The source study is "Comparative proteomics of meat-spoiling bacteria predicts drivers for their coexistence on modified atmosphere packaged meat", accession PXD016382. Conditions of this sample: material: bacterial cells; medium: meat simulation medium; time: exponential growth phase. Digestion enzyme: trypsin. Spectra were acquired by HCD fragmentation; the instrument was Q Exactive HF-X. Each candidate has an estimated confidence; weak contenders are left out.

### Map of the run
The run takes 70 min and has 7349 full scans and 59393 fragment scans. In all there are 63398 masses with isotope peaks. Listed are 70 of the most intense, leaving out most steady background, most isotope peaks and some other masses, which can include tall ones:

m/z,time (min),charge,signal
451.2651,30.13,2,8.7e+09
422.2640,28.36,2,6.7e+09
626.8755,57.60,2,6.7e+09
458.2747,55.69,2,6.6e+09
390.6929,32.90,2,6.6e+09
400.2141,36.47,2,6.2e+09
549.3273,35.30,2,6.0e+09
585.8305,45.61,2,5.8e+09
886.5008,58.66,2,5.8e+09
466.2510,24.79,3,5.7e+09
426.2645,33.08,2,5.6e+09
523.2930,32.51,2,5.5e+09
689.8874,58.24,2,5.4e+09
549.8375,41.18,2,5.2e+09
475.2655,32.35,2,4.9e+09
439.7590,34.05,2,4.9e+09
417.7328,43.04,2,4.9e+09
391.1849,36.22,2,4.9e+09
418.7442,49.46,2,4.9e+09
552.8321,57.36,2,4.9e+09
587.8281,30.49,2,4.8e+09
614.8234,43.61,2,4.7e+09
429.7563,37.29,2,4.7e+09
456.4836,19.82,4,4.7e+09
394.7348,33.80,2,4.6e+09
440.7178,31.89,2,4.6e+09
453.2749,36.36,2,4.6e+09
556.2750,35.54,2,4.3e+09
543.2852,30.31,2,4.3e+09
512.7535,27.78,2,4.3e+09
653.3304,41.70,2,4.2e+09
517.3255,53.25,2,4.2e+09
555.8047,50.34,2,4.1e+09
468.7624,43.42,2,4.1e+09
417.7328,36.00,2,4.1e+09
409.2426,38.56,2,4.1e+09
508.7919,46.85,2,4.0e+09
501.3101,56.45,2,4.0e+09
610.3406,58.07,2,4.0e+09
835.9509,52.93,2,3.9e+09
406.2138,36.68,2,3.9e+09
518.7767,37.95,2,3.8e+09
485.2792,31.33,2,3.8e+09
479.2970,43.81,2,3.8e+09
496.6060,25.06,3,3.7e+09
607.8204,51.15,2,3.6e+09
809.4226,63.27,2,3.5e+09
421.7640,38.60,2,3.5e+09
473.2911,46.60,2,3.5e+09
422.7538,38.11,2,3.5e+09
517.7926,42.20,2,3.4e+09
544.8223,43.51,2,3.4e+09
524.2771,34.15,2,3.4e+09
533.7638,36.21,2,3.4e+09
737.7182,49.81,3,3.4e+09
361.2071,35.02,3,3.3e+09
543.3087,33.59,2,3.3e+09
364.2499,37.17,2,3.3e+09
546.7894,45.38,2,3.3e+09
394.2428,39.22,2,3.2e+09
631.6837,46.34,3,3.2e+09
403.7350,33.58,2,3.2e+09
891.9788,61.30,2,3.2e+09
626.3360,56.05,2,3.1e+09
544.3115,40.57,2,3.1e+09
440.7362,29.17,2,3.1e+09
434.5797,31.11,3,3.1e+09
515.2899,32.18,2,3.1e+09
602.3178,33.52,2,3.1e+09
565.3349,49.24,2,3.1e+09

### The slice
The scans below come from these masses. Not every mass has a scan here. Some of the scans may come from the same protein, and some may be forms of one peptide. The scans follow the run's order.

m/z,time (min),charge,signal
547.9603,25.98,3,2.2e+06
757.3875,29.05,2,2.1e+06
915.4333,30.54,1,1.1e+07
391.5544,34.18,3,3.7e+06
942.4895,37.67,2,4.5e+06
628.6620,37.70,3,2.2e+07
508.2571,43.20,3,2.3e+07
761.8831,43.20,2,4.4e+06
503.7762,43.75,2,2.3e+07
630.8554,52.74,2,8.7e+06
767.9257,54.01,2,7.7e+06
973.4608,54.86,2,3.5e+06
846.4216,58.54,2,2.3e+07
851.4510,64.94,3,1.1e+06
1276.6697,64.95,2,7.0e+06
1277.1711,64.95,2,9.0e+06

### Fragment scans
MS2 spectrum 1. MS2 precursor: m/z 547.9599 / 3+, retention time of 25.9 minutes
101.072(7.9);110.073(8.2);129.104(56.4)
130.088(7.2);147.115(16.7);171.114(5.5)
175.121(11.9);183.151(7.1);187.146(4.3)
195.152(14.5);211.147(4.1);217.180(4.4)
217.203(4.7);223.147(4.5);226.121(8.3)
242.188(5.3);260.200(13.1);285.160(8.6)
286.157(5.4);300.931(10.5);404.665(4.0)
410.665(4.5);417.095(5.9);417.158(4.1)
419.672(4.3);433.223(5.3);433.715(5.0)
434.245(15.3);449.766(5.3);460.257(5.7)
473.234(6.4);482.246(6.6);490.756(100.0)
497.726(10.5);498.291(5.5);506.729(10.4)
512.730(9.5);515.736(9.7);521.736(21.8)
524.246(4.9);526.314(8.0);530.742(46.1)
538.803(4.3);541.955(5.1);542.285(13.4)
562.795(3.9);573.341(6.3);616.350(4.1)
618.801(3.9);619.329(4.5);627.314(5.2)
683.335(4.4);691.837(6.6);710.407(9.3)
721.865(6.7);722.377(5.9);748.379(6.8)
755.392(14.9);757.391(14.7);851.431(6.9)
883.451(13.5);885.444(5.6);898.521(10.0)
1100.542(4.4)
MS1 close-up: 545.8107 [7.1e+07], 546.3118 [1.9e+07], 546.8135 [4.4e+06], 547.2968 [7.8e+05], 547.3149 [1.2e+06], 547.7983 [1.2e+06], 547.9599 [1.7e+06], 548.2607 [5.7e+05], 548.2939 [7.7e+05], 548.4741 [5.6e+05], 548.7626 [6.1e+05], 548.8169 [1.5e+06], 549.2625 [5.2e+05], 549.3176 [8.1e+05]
Peptide candidates:
- KATLQSQHETEELK (very strong, 99%)
Source protein: Plasmid recombination protein (KII88_00060, A0AB35FW34)
Ion assignments: 147.12 y1 +K; 260.20 y2 +L; 619.33 y5 +TEE; 748.38 y6 +E; 885.44 y7 +H; 1100.54 y9 +SQ; 721.87 y12 2+ +TLQ; 757.39 y13 2+ +A; 562.80 b10 2+; 627.31 b11 2+ +E; 691.84 b12 2+ +E; 129.10 y1-H2O; 130.09 y1-NH3; 242.19 y2-H2O; 618.80 b11-NH3 2+; 683.34 b12-NH3 2+; 541.96 prec-H2O 3+; 542.29 prec-NH3 3+; 101.07 imm Q; 110.07 imm H

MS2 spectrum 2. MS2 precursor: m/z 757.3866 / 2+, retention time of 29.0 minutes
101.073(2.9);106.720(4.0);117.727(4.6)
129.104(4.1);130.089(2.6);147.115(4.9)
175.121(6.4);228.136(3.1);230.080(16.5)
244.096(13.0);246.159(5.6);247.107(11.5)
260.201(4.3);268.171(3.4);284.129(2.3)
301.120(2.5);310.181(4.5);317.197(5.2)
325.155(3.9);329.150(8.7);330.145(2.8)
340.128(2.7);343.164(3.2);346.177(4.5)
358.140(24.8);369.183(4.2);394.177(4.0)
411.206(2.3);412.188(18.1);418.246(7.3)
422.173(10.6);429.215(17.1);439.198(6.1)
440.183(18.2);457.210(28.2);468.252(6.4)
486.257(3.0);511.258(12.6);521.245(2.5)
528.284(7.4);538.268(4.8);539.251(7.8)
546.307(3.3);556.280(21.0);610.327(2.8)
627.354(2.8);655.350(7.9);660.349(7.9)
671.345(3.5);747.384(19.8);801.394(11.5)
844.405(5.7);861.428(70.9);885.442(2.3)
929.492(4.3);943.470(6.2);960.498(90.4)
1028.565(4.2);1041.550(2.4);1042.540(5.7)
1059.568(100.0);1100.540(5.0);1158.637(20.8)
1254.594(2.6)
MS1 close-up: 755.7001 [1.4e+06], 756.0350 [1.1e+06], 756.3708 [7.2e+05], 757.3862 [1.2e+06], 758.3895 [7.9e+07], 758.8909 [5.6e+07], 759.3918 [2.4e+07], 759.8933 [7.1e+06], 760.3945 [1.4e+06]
Relative to scan 1, the neutral mass is about 128.10 Da lighter. Recurring here: that scan's y1, y2, y7 and y9.
Peptide candidates:
- ATLQSQHETEELK (strong, 90%)
Source protein: Plasmid recombination protein (KII88_00060, A0AB35FW34)
Ion assignments: 147.12 y1 +K; 260.20 y2 +L; 885.44 y7; 1100.54 y9 +SQ; 671.35 y11 2+ +LQ; 129.10 y1-H2O; 130.09 y1-NH3; 268.17 b3-H2O; 101.07 imm Q

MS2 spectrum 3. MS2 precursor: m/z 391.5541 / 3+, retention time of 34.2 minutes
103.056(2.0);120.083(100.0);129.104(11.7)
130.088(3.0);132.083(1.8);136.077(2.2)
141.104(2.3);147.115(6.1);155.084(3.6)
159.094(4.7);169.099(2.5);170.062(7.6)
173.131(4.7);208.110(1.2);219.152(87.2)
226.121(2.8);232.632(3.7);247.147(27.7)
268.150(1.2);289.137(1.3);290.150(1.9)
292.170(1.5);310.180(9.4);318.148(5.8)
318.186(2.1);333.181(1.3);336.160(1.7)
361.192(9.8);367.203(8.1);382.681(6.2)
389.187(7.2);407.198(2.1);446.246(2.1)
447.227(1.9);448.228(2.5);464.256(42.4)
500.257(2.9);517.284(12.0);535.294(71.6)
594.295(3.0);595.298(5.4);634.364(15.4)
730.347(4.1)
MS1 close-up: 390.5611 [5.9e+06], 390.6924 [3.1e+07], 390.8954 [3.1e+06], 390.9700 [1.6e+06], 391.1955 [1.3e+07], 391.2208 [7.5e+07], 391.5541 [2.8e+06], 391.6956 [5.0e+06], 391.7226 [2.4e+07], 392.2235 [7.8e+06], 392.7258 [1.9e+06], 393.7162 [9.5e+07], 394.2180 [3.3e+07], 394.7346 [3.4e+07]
Peptide candidates: not identified

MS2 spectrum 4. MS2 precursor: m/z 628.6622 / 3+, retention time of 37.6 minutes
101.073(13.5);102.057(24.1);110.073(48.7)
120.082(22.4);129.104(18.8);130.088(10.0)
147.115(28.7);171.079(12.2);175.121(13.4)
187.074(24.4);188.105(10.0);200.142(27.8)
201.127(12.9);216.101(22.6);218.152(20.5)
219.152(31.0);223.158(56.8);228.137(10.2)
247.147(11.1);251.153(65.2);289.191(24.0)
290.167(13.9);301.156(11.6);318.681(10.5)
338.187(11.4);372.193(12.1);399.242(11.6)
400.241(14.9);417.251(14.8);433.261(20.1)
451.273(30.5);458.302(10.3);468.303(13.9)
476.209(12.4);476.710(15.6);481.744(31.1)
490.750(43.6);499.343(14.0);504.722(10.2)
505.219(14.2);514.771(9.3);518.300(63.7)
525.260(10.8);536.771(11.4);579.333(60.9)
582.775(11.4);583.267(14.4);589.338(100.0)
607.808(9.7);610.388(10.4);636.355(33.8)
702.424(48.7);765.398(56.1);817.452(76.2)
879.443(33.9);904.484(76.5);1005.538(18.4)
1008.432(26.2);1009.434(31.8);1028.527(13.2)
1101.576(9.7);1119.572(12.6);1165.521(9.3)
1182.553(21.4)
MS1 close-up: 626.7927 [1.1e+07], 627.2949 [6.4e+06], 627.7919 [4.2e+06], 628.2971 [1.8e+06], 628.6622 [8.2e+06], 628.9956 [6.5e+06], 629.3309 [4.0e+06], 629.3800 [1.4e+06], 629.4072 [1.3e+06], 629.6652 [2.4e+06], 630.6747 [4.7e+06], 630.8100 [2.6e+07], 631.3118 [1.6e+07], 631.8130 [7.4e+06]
Peptide candidates:
- HISLQGENTSDLATQAAK (very strong, 99%)
Source protein: Beta-ketoacyl-[acyl-carrier-protein] synthase III (fabH, A0AB35FXZ3)
Ion assignments: 147.12 y1 +K; 218.15 y2 +A; 289.19 y3 +A; 417.25 y4 +Q; 518.30 y5 +T; 589.34 y6 +A; 702.42 y7 +L; 817.45 y8 +D; 904.48 y9 +S; 1005.54 y10 +T; 1119.57 y11 +N; 251.15 b2 +HI; 338.19 b3 +S; 451.27 b4 +L; 579.33 b5 +Q; 290.17 b5 2+; 636.36 b6 +G; 318.68 b6 2+; 765.40 b7 +E; 879.44 b8 +N; 490.75 b9 2+ +T; 1182.55 b11 +SD; 129.10 y1-H2O; 130.09 y1-NH3; 200.14 y2-H2O; 201.13 y2-NH3; 399.24 y4-H2O; 1101.58 y11-H2O; 433.26 b4-H2O; 481.74 b9-H2O 2+; 525.26 b10-H2O 2+; 1165.52 b11-NH3; 582.78 b11-H2O 2+; 583.27 b11-NH3 2+; 223.16 a2; 187.07 internal-GE; 188.11 internal-NT-CO; 216.10 internal-NT; 301.16 internal-ATQ; 372.19 internal-ATQA; 101.07 imm Q; 102.06 imm E; 110.07 imm H

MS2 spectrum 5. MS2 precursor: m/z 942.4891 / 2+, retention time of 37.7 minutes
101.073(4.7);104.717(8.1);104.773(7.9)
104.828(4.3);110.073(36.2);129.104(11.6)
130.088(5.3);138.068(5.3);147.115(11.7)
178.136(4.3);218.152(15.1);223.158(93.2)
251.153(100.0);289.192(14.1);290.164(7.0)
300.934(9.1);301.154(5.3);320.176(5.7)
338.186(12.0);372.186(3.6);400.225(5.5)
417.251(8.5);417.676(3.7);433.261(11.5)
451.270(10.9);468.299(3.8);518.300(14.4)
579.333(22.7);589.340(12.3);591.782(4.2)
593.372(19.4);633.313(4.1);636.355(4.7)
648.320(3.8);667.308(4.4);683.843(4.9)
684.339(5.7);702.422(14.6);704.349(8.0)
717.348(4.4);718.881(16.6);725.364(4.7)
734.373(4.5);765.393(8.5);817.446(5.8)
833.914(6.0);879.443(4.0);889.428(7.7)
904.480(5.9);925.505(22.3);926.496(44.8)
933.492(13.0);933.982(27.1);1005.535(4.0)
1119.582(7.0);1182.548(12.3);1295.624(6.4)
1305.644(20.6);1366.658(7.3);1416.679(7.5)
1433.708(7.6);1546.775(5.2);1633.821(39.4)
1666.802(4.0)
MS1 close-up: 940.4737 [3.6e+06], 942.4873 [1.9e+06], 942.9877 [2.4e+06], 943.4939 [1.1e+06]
Same neutral mass as scan 4, at another charge and at about the same time. The peaks in common include that scan's y4, y5, y6, y7, y8, y9, y10 and y11.
Peptide candidates:
- HISLQGENTSDLATQAAK (very strong, 99%)
Source protein: Beta-ketoacyl-[acyl-carrier-protein] synthase III (fabH, A0AB35FXZ3)
Ion assignments: 147.12 y1 +K; 218.15 y2 +A; 289.19 y3 +A; 417.25 y4 +Q; 518.30 y5 +T; 589.34 y6 +A; 702.42 y7 +L; 817.45 y8 +D; 904.48 y9 +S; 1005.54 y10 +T; 1119.58 y11 +N; 1305.64 y13 +GE; 1433.71 y14 +Q; 717.35 y14 2+; 1546.78 y15 +L; 1633.82 y16 +S; 251.15 b2 +HI; 338.19 b3 +S; 451.27 b4 +L; 579.33 b5 +Q; 636.36 b6 +G; 765.39 b7 +E; 879.44 b8 +N; 1182.55 b11 +TSD; 591.78 b11 2+; 1295.62 b12 +L; 648.32 b12 2+; 1366.66 b13 +A; 683.84 b13 2+; 734.37 b14 2+ +T; 1666.80 b16 +QA; 833.91 b16 2+; 129.10 y1-H2O; 130.09 y1-NH3; 400.23 y4-NH3; 1416.68 y14-NH3; 320.18 b3-H2O; 433.26 b4-H2O; 725.36 b14-H2O 2+; 223.16 a2; 933.49 prec-H2O 2+; 933.98 prec-NH3 2+; 301.15 internal-ATQ; 101.07 imm Q; 110.07 imm H; 684.34 b13 2+ iso1

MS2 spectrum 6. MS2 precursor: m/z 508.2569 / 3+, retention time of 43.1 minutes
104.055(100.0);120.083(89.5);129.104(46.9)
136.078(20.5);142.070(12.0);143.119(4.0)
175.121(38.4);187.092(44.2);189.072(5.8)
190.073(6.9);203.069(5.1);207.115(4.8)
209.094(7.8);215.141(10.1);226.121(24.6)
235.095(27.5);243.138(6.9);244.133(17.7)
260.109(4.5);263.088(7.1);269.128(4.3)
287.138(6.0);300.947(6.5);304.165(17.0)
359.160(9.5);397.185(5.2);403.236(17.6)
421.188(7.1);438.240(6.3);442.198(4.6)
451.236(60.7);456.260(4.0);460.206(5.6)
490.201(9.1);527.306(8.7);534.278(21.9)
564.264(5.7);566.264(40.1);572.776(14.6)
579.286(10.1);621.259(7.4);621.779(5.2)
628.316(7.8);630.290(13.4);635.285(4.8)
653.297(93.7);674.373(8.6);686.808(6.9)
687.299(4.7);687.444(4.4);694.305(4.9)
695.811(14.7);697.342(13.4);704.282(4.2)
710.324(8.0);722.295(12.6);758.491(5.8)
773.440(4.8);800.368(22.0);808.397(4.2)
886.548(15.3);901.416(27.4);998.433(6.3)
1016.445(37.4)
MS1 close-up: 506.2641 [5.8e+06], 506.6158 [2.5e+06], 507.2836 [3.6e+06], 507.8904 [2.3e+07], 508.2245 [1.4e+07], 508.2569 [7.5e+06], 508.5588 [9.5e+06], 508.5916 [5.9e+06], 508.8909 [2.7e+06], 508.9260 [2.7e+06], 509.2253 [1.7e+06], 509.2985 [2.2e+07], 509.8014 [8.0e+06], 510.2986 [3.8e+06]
Peptide candidates:
- LEHFTPTYMVER (very strong, 99%)
Source protein: FIG001553: Hydrolase, HAD subfamily IIIA (C122C_0987, A0A9Q3XT66)
Ion assignments: 175.12 y1 +R; 304.17 y2 +E; 403.24 y3 +V; 534.28 y4 +M; 697.34 y5 +Y; 243.14 b2 +LE; 628.32 b5 +HFT; 287.14 y2-NH3; 215.14 a2; 104.06 imm M; 120.08 imm F; 136.08 imm Y
Probably co-isolated: MMDKDTFSDFER, charge 3, m/z 507.89; its peaks: 451.24 y3; 566.26 y4; 653.30 y5; 722.30 b6; 800.37 y6; 901.42 y7; 1016.45 y8

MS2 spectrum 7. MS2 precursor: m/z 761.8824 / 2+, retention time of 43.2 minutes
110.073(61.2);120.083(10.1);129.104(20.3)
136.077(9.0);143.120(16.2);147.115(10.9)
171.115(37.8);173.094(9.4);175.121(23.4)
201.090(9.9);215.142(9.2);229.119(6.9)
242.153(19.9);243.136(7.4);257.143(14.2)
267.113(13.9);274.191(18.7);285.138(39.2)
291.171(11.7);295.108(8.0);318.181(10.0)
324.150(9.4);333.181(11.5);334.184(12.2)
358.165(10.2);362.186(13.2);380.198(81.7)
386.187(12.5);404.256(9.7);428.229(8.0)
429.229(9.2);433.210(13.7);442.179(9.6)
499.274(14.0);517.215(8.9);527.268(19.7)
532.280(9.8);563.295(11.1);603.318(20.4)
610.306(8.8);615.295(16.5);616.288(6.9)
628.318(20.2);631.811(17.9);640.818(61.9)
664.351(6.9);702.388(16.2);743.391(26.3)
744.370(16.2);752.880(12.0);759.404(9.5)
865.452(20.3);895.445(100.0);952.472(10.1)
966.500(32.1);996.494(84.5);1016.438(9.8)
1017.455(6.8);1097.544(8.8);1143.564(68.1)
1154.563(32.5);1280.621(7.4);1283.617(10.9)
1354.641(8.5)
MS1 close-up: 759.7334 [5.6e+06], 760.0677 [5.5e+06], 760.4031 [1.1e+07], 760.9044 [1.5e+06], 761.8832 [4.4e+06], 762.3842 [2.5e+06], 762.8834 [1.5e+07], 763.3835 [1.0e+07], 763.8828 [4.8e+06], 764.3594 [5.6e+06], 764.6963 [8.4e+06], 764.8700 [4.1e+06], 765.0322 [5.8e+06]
Same neutral mass as scan 6, at another charge and at about the same time. The peaks in common include scan 6's b2, b5 and y1.
Peptide candidates:
- LEHFTPTYMVER (very strong, 99%)
Source protein: FIG001553: Hydrolase, HAD subfamily IIIA (C122C_0987, A0A9Q3XT66)
Ion assignments: 175.12 y1 +R; 895.45 y7; 996.49 y8 +T; 1143.56 y9 +F; 1280.62 y10 +H; 640.82 y10 2+; 243.14 b2 +LE; 380.20 b3 +H; 527.27 b4 +F; 628.32 b5 +T; 610.31 b10 2+; 631.81 y10-H2O 2+; 362.19 b3-H2O; 215.14 a2; 499.27 a4; 752.88 prec-H2O 2+; 229.12 internal-VE; 257.14 internal-HF-CO; 267.11 internal-EH; 285.14 internal-HF; 386.19 internal-HFT; 110.07 imm H; 120.08 imm F; 136.08 imm Y
Probably co-isolated: VAAEGMTYVAVDGNK, charge 2, m/z 762.88; its peaks: 147.12 y1; 171.12 b2; 242.15 b3; 318.18 y3; 433.21 y4; 532.28 y5; 603.32 y6; 702.39 y7; 865.45 y8; 966.50 y9; 1097.54 y10; 1154.56 y11; 1283.62 y12; 1354.64 y13

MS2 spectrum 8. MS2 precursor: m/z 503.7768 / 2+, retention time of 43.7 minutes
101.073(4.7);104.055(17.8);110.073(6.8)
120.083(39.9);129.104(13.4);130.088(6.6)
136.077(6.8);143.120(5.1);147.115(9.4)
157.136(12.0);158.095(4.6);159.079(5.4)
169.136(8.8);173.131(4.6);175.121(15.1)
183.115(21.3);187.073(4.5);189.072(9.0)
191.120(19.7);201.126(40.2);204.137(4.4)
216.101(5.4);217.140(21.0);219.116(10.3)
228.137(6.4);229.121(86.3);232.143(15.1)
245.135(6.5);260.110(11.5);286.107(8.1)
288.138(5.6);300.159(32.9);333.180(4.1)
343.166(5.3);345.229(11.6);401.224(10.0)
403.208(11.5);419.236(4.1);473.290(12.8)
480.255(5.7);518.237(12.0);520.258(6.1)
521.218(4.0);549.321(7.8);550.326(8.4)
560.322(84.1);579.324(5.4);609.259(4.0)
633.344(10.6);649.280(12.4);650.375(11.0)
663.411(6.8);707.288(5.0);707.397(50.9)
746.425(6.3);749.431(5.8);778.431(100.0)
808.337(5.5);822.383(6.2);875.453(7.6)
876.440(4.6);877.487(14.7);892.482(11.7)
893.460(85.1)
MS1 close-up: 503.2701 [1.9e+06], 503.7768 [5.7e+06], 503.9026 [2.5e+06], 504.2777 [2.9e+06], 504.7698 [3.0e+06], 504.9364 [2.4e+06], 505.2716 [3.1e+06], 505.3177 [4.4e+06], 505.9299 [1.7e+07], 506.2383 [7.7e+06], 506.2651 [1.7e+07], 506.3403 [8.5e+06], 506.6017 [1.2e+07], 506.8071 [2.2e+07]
Peptide candidates:
- IDAFSQIGR (very strong, 99%)
Source protein: Beta-ketoacyl-[acyl-carrier-protein] synthase III (fabH, A0AB35FXZ3)
Ion assignments: 175.12 y1 +R; 232.14 y2 +G; 345.23 y3 +I; 473.29 y4 +Q; 560.32 y5 +S; 707.40 y6 +F; 778.43 y7 +A; 893.46 y8 +D; 229.12 b2 +ID; 300.16 b3 +A; 158.10 y1-NH3; 875.45 y8-H2O; 876.44 y8-NH3; 201.13 a2; 159.08 internal-DA-CO; 187.07 internal-DA; 191.12 internal-AF-CO; 216.10 internal-SQ; 219.12 internal-AF; 101.07 imm Q; 120.08 imm F

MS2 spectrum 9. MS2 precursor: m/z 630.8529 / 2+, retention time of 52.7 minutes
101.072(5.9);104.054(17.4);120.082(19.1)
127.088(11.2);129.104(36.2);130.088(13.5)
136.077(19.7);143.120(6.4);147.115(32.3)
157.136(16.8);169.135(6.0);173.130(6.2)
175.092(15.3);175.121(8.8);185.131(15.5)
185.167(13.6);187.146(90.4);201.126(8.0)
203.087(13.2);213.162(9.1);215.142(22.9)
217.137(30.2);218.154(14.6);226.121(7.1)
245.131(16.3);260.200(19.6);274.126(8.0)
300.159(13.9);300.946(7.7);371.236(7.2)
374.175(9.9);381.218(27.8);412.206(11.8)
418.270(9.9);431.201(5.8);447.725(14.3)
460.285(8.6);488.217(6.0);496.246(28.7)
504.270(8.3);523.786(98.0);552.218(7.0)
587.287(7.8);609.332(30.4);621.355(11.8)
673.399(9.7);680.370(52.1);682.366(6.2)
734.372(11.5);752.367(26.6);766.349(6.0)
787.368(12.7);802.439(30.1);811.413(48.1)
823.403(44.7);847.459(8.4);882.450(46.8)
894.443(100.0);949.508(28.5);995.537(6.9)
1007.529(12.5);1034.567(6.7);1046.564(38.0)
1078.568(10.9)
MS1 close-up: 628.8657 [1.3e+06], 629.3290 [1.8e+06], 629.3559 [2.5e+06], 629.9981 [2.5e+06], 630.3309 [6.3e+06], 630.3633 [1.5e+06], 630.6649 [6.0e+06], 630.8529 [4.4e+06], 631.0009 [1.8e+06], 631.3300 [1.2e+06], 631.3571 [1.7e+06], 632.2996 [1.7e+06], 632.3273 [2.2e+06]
Peptide candidates:
- TLPFENVAEIK (very strong, 99%)
Source protein: Plasmid recombination protein (KII88_00060, A0AB35FW34)
Ion assignments: 147.12 y1 +K; 260.20 y2 +I; 460.29 y4 +AE; 673.40 y6 +NV; 802.44 y7 +E; 949.51 y8 +F; 1046.56 y9 +P; 523.79 y9 2+; 215.14 b2 +TL; 129.10 y1-H2O; 130.09 y1-NH3; 371.24 y3-H2O; 187.15 a2; 300.16 internal-VAE; 374.18 internal-PFE; 488.22 internal-PFEN; 587.29 internal-PFENV; 120.08 imm F
Probably co-isolated: KPNPEDAAALAMAIDYAK, charge 3, m/z 630.33; its peaks: 218.15 y2; 381.22 y3; 496.25 y4; 609.33 y5; 680.37 y6; 752.37 b7; 811.41 y7; 823.40 b8; 882.45 y8; 894.44 b9; 995.54 y9; 1007.53 b10; 1078.57 b11

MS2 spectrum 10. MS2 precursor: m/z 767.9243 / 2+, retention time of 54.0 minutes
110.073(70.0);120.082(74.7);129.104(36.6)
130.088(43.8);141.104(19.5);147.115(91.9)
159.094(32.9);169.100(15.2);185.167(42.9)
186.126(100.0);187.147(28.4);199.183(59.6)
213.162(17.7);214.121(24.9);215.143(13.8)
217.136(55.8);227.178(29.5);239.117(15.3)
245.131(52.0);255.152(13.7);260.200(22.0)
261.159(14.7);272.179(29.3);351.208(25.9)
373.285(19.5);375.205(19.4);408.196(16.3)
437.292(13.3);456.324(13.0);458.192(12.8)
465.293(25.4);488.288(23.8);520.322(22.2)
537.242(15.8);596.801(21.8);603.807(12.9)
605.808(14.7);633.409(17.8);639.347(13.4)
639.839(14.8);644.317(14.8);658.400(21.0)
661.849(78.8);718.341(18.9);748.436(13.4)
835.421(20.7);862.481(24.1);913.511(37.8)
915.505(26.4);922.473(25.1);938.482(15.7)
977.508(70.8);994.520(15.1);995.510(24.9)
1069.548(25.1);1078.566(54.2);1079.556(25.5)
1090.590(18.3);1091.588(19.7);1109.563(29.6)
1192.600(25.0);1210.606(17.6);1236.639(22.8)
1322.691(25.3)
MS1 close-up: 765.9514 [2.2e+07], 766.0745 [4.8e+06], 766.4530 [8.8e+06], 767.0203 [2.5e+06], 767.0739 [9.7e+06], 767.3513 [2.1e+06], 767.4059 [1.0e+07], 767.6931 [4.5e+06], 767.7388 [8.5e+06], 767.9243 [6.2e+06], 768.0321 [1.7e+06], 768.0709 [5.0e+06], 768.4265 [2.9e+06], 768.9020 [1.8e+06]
Peptide candidates:
- VLPFYEQGILNNK (very strong, 99%)
Source protein: a variant or close relative of Plasmid recombination protein (KII88_00060, A0AB35FW34)
Ion assignments: 147.12 y1 +K; 261.16 y2 +N; 375.21 y3 +N; 488.29 y4 +L; 658.40 y6 +GI; 915.51 y8 +EQ; 1078.57 y9 +Y; 1322.69 y11 +PF; 661.85 y11 2+; 213.16 b2 +VL; 129.10 y1-H2O; 130.09 y1-NH3; 185.17 a2; 408.20 internal-PFY; 537.24 internal-PFYE; 120.08 imm F
Probably co-isolated: IITHPNFNGNTLDNDIM(ox)LIK, charge 3, m/z 767.07; its peaks: 227.18 b2; 260.20 y2; 373.29 y3; 520.32 y4; 633.41 y5; 748.44 y6; 862.48 y7; 977.51 y8; 994.52 b9; 1090.59 y9

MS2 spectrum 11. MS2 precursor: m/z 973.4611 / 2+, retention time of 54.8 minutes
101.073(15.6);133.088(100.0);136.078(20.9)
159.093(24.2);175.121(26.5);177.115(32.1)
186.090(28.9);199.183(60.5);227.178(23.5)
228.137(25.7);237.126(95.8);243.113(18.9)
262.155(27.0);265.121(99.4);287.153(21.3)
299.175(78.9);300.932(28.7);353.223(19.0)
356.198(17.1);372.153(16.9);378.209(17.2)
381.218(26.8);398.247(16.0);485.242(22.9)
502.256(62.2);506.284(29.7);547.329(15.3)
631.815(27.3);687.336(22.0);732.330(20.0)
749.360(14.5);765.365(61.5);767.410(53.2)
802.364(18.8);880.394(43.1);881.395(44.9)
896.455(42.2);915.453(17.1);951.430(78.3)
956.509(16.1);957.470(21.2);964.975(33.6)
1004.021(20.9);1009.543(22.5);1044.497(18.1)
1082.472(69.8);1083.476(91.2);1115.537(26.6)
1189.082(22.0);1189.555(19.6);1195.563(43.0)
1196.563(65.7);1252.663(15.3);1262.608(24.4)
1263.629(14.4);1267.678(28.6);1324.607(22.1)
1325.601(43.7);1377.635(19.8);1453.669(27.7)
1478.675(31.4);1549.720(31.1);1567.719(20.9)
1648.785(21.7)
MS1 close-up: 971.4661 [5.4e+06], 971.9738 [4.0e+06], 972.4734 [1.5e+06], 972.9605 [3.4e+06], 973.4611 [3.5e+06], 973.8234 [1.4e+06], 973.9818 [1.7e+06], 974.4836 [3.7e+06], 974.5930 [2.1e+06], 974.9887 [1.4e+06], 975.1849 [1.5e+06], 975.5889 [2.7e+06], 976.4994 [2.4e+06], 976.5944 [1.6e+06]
Peptide candidates:
- TYLNQELMADGSDMLSR picked at isotope +2 (very strong, 98%)
Source protein: Plasmid recombination protein (KII88_00060, A0AB35FW34)
Ion assignments: 175.12 y1 +R; 262.16 y2 +S; 506.28 y4 +ML; 765.37 y7 +GSD; 880.39 y8 +D; 951.43 y9 +A; 1082.47 y10 +M; 1195.56 y11 +L; 1324.61 y12 +E; 265.12 b2 +TY; 378.21 b3 +L; 749.36 b6 +NQE; 732.33 b6-NH3; 237.13 a2; 356.20 internal-LNQ; 485.24 internal-LNQE; 101.07 imm Q; 136.08 imm Y; 881.40 y8 iso1; 1083.48 y10 iso1; 1196.56 y11 iso1; 1325.60 y12 iso1

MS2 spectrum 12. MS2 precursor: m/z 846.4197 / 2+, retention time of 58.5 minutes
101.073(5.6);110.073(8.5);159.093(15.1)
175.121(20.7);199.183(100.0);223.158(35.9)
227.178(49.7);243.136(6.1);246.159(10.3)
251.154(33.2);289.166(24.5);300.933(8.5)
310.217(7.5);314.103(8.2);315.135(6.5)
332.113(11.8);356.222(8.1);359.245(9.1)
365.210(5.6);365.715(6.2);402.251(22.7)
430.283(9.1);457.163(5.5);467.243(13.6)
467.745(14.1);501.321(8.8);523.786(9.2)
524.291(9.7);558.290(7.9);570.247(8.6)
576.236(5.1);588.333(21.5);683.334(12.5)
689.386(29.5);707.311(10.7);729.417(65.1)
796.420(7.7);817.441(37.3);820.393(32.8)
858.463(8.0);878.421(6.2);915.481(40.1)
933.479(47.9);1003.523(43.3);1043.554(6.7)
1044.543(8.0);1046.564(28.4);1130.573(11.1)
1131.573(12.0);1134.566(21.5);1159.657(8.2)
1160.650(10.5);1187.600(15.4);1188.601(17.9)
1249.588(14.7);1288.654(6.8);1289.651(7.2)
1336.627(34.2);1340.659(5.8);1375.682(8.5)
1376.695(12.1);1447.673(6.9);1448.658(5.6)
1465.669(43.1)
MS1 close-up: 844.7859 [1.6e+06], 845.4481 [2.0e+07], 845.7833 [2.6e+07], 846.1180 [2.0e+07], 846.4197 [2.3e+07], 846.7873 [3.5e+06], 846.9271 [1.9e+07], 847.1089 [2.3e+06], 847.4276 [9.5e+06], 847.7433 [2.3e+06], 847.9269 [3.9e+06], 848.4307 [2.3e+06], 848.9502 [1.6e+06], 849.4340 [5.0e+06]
Peptide candidates:
- LIESDMWQTWINR (strong, 90%)
Source protein: FIG001553: Hydrolase, HAD subfamily IIIA (C122C_0987, A0A9Q3XT66)
Ion assignments: 175.12 y1 +R; 289.17 y2 +N; 402.25 y3 +I; 588.33 y4 +W; 689.39 y5 +T; 817.44 y6 +Q; 1003.52 y7 +W; 1134.57 y8 +M; 1249.59 y9 +D; 1336.63 y10 +S; 1465.67 y11 +E; 227.18 b2 +LI; 356.22 b3 +E; 558.29 b5 +SD; 1447.67 y11-H2O; 1448.66 y11-NH3; 199.18 a2; 243.14 internal-IE; 314.10 internal-ESD-H2O; 332.11 internal-ESD; 101.07 imm Q; 159.09 imm W
Probably co-isolated: HIPDDELLILSTGSQGEPMAALAR, charge 3, m/z 845.45; its peaks: 246.16 y2; 251.15 b2; 359.25 y3; 430.28 y4; 501.32 y5; 707.31 b6; 729.42 y7; 820.39 b7; 858.46 y8; 915.48 y9; 933.48 b8; 1046.56 b9; 1130.57 y11; 1159.66 b10; 1187.60 y12; 1288.65 y13; 1375.68 y14

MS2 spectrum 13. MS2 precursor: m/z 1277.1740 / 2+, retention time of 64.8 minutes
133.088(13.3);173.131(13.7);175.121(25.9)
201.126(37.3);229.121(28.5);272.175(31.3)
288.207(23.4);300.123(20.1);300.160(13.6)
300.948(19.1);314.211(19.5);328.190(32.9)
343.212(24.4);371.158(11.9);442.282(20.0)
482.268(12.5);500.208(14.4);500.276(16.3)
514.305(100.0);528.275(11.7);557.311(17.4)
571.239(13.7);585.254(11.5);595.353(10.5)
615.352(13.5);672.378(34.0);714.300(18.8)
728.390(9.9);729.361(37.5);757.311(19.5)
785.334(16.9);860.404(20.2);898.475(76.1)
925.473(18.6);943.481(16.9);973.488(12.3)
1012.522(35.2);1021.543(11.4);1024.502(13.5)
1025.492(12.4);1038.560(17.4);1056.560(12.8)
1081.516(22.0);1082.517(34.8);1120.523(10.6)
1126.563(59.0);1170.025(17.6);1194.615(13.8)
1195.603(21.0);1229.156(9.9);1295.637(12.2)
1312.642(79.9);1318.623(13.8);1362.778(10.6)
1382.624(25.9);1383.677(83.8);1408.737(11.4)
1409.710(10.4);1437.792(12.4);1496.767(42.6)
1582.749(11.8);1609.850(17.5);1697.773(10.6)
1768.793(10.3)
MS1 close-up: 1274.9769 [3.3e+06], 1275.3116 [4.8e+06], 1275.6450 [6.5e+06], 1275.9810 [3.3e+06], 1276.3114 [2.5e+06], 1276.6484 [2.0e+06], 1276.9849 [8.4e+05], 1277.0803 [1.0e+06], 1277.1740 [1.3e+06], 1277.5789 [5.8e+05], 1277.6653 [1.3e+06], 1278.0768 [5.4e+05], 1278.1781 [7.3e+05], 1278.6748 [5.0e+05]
Peptide candidates:
- TVLADLDNTLLAWNNPEGTPELR picked at isotope +1 (very strong, 99%)
Source protein: FIG001553: Hydrolase, HAD subfamily IIIA (C122C_0987, A0A9Q3XT66)
Ion assignments: 175.12 y1 +R; 288.21 y2 +L; 514.31 y4 +PE; 615.35 y5 +T; 672.38 y6 +G; 898.48 y8 +PE; 1012.52 y9 +N; 1126.56 y10 +N; 1312.64 y11 +W; 1383.68 y12 +A; 1496.77 y13 +L; 1609.85 y14 +L; 201.13 b2 +TV; 314.21 b3 +L; 500.28 b5 +AD; 728.39 b7 +LD; 943.48 b9 +NT; 1056.56 b10 +L; 482.27 b5-H2O; 595.35 b6-H2O; 925.47 b9-H2O; 1038.56 b10-H2O; 173.13 a2; 229.12 internal-DL; 300.16 internal-LAD

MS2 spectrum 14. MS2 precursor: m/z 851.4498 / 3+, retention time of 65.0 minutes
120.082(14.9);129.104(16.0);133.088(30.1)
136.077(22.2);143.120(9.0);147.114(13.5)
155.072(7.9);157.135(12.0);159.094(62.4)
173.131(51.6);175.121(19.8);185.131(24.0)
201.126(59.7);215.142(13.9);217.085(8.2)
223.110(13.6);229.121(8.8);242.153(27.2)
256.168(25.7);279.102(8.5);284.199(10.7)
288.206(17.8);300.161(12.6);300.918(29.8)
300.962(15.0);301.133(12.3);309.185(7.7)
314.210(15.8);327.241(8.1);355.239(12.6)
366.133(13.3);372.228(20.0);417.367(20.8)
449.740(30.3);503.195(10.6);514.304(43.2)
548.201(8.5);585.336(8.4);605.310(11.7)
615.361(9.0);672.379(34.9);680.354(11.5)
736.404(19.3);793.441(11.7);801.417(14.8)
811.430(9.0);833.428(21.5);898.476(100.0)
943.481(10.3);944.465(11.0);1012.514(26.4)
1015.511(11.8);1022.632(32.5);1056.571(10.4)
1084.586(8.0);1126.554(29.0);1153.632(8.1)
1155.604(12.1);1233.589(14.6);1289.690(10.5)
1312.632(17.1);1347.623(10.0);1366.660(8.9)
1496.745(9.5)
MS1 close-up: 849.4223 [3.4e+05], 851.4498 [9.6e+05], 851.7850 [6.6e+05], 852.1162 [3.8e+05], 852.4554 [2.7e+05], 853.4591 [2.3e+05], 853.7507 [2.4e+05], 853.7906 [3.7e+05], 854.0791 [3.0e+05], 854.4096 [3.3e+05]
Peptide candidates:
- TVLADLDNTLLAWNNPEGTPELR (very strong, 99%)
Source protein: FIG001553: Hydrolase, HAD subfamily IIIA (C122C_0987, A0A9Q3XT66)
Ion assignments: 175.12 y1 +R; 288.21 y2 +L; 514.30 y4 +PE; 615.36 y5 +T; 672.38 y6 +G; 801.42 y7 +E; 898.48 y8 +P; 449.74 y8 2+; 1012.51 y9 +N; 1126.55 y10 +N; 1312.63 y11 +W; 1496.75 y13 +LA; 201.13 b2 +TV; 314.21 b3 +L; 943.48 b9; 1056.57 b10 +L; 1366.66 y12-NH3; 173.13 a2; 215.14 internal-TL; 229.12 internal-DL; 284.20 internal-VLA; 300.16 internal-LAD; 301.13 internal-WN; 159.09 imm W
Probably co-isolated: ALAVLSMAFFDYPQK, charge 2, m/z 850.95; its peaks: 147.11 y1; 185.13 b2; 256.17 b3; 355.24 b4; 372.23 y3; 944.47 y7

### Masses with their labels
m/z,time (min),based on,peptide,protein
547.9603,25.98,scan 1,KATLQSQHETEELK,Plasmid recombination protein (A0AB35FW34)
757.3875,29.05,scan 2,ATLQSQHETEELK,Plasmid recombination protein (A0AB35FW34)
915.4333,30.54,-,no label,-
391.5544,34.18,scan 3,no label,-
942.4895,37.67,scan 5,HISLQGENTSDLATQAAK,fabH
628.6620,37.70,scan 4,HISLQGENTSDLATQAAK,fabH
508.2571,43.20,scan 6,LEHFTPTYMVER,"FIG001553: Hydrolase, HAD subfamily IIIA (A0A9Q3XT66)"
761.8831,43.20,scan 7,LEHFTPTYMVER,"FIG001553: Hydrolase, HAD subfamily IIIA (A0A9Q3XT66)"
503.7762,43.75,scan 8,IDAFSQIGR,fabH
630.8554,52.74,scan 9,TLPFENVAEIK,Plasmid recombination protein (A0AB35FW34)
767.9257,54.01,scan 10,VLPFYEQGILNNK,a variant or close relative of Plasmid recombination protein (A0AB35FW34)
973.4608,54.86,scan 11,TYLNQELMADGSDMLSR picked at isotope +2,Plasmid recombination protein (A0AB35FW34)
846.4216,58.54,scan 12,LIESDMWQTWINR,"FIG001553: Hydrolase, HAD subfamily IIIA (A0A9Q3XT66)"
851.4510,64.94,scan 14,TVLADLDNTLLAWNNPEGTPELR,"FIG001553: Hydrolase, HAD subfamily IIIA (A0A9Q3XT66)"
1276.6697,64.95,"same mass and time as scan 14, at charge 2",TVLADLDNTLLAWNNPEGTPELR,"FIG001553: Hydrolase, HAD subfamily IIIA (A0A9Q3XT66)"
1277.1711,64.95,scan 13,TVLADLDNTLLAWNNPEGTPELR picked at isotope +1,"FIG001553: Hydrolase, HAD subfamily IIIA (A0A9Q3XT66)"

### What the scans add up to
- Scans 1, 2, 9, 10 and 11: 5 peptides of Plasmid recombination protein (KII88_00060, A0AB35FW34) or of its close relatives.
- Scans 4, 5 and 8: 2 peptides of Beta-ketoacyl-[acyl-carrier-protein] synthase III (fabH, A0AB35FXZ3). These scans cover residues 44-61 and 210-218 of its 324 residues.
- Scans 6, 7, 12, 13 and 14: 3 peptides of FIG001553: Hydrolase, HAD subfamily IIIA (C122C_0987, A0A9Q3XT66). These scans cover residues 3-14, 30-52 and 140-152 of its 178 residues.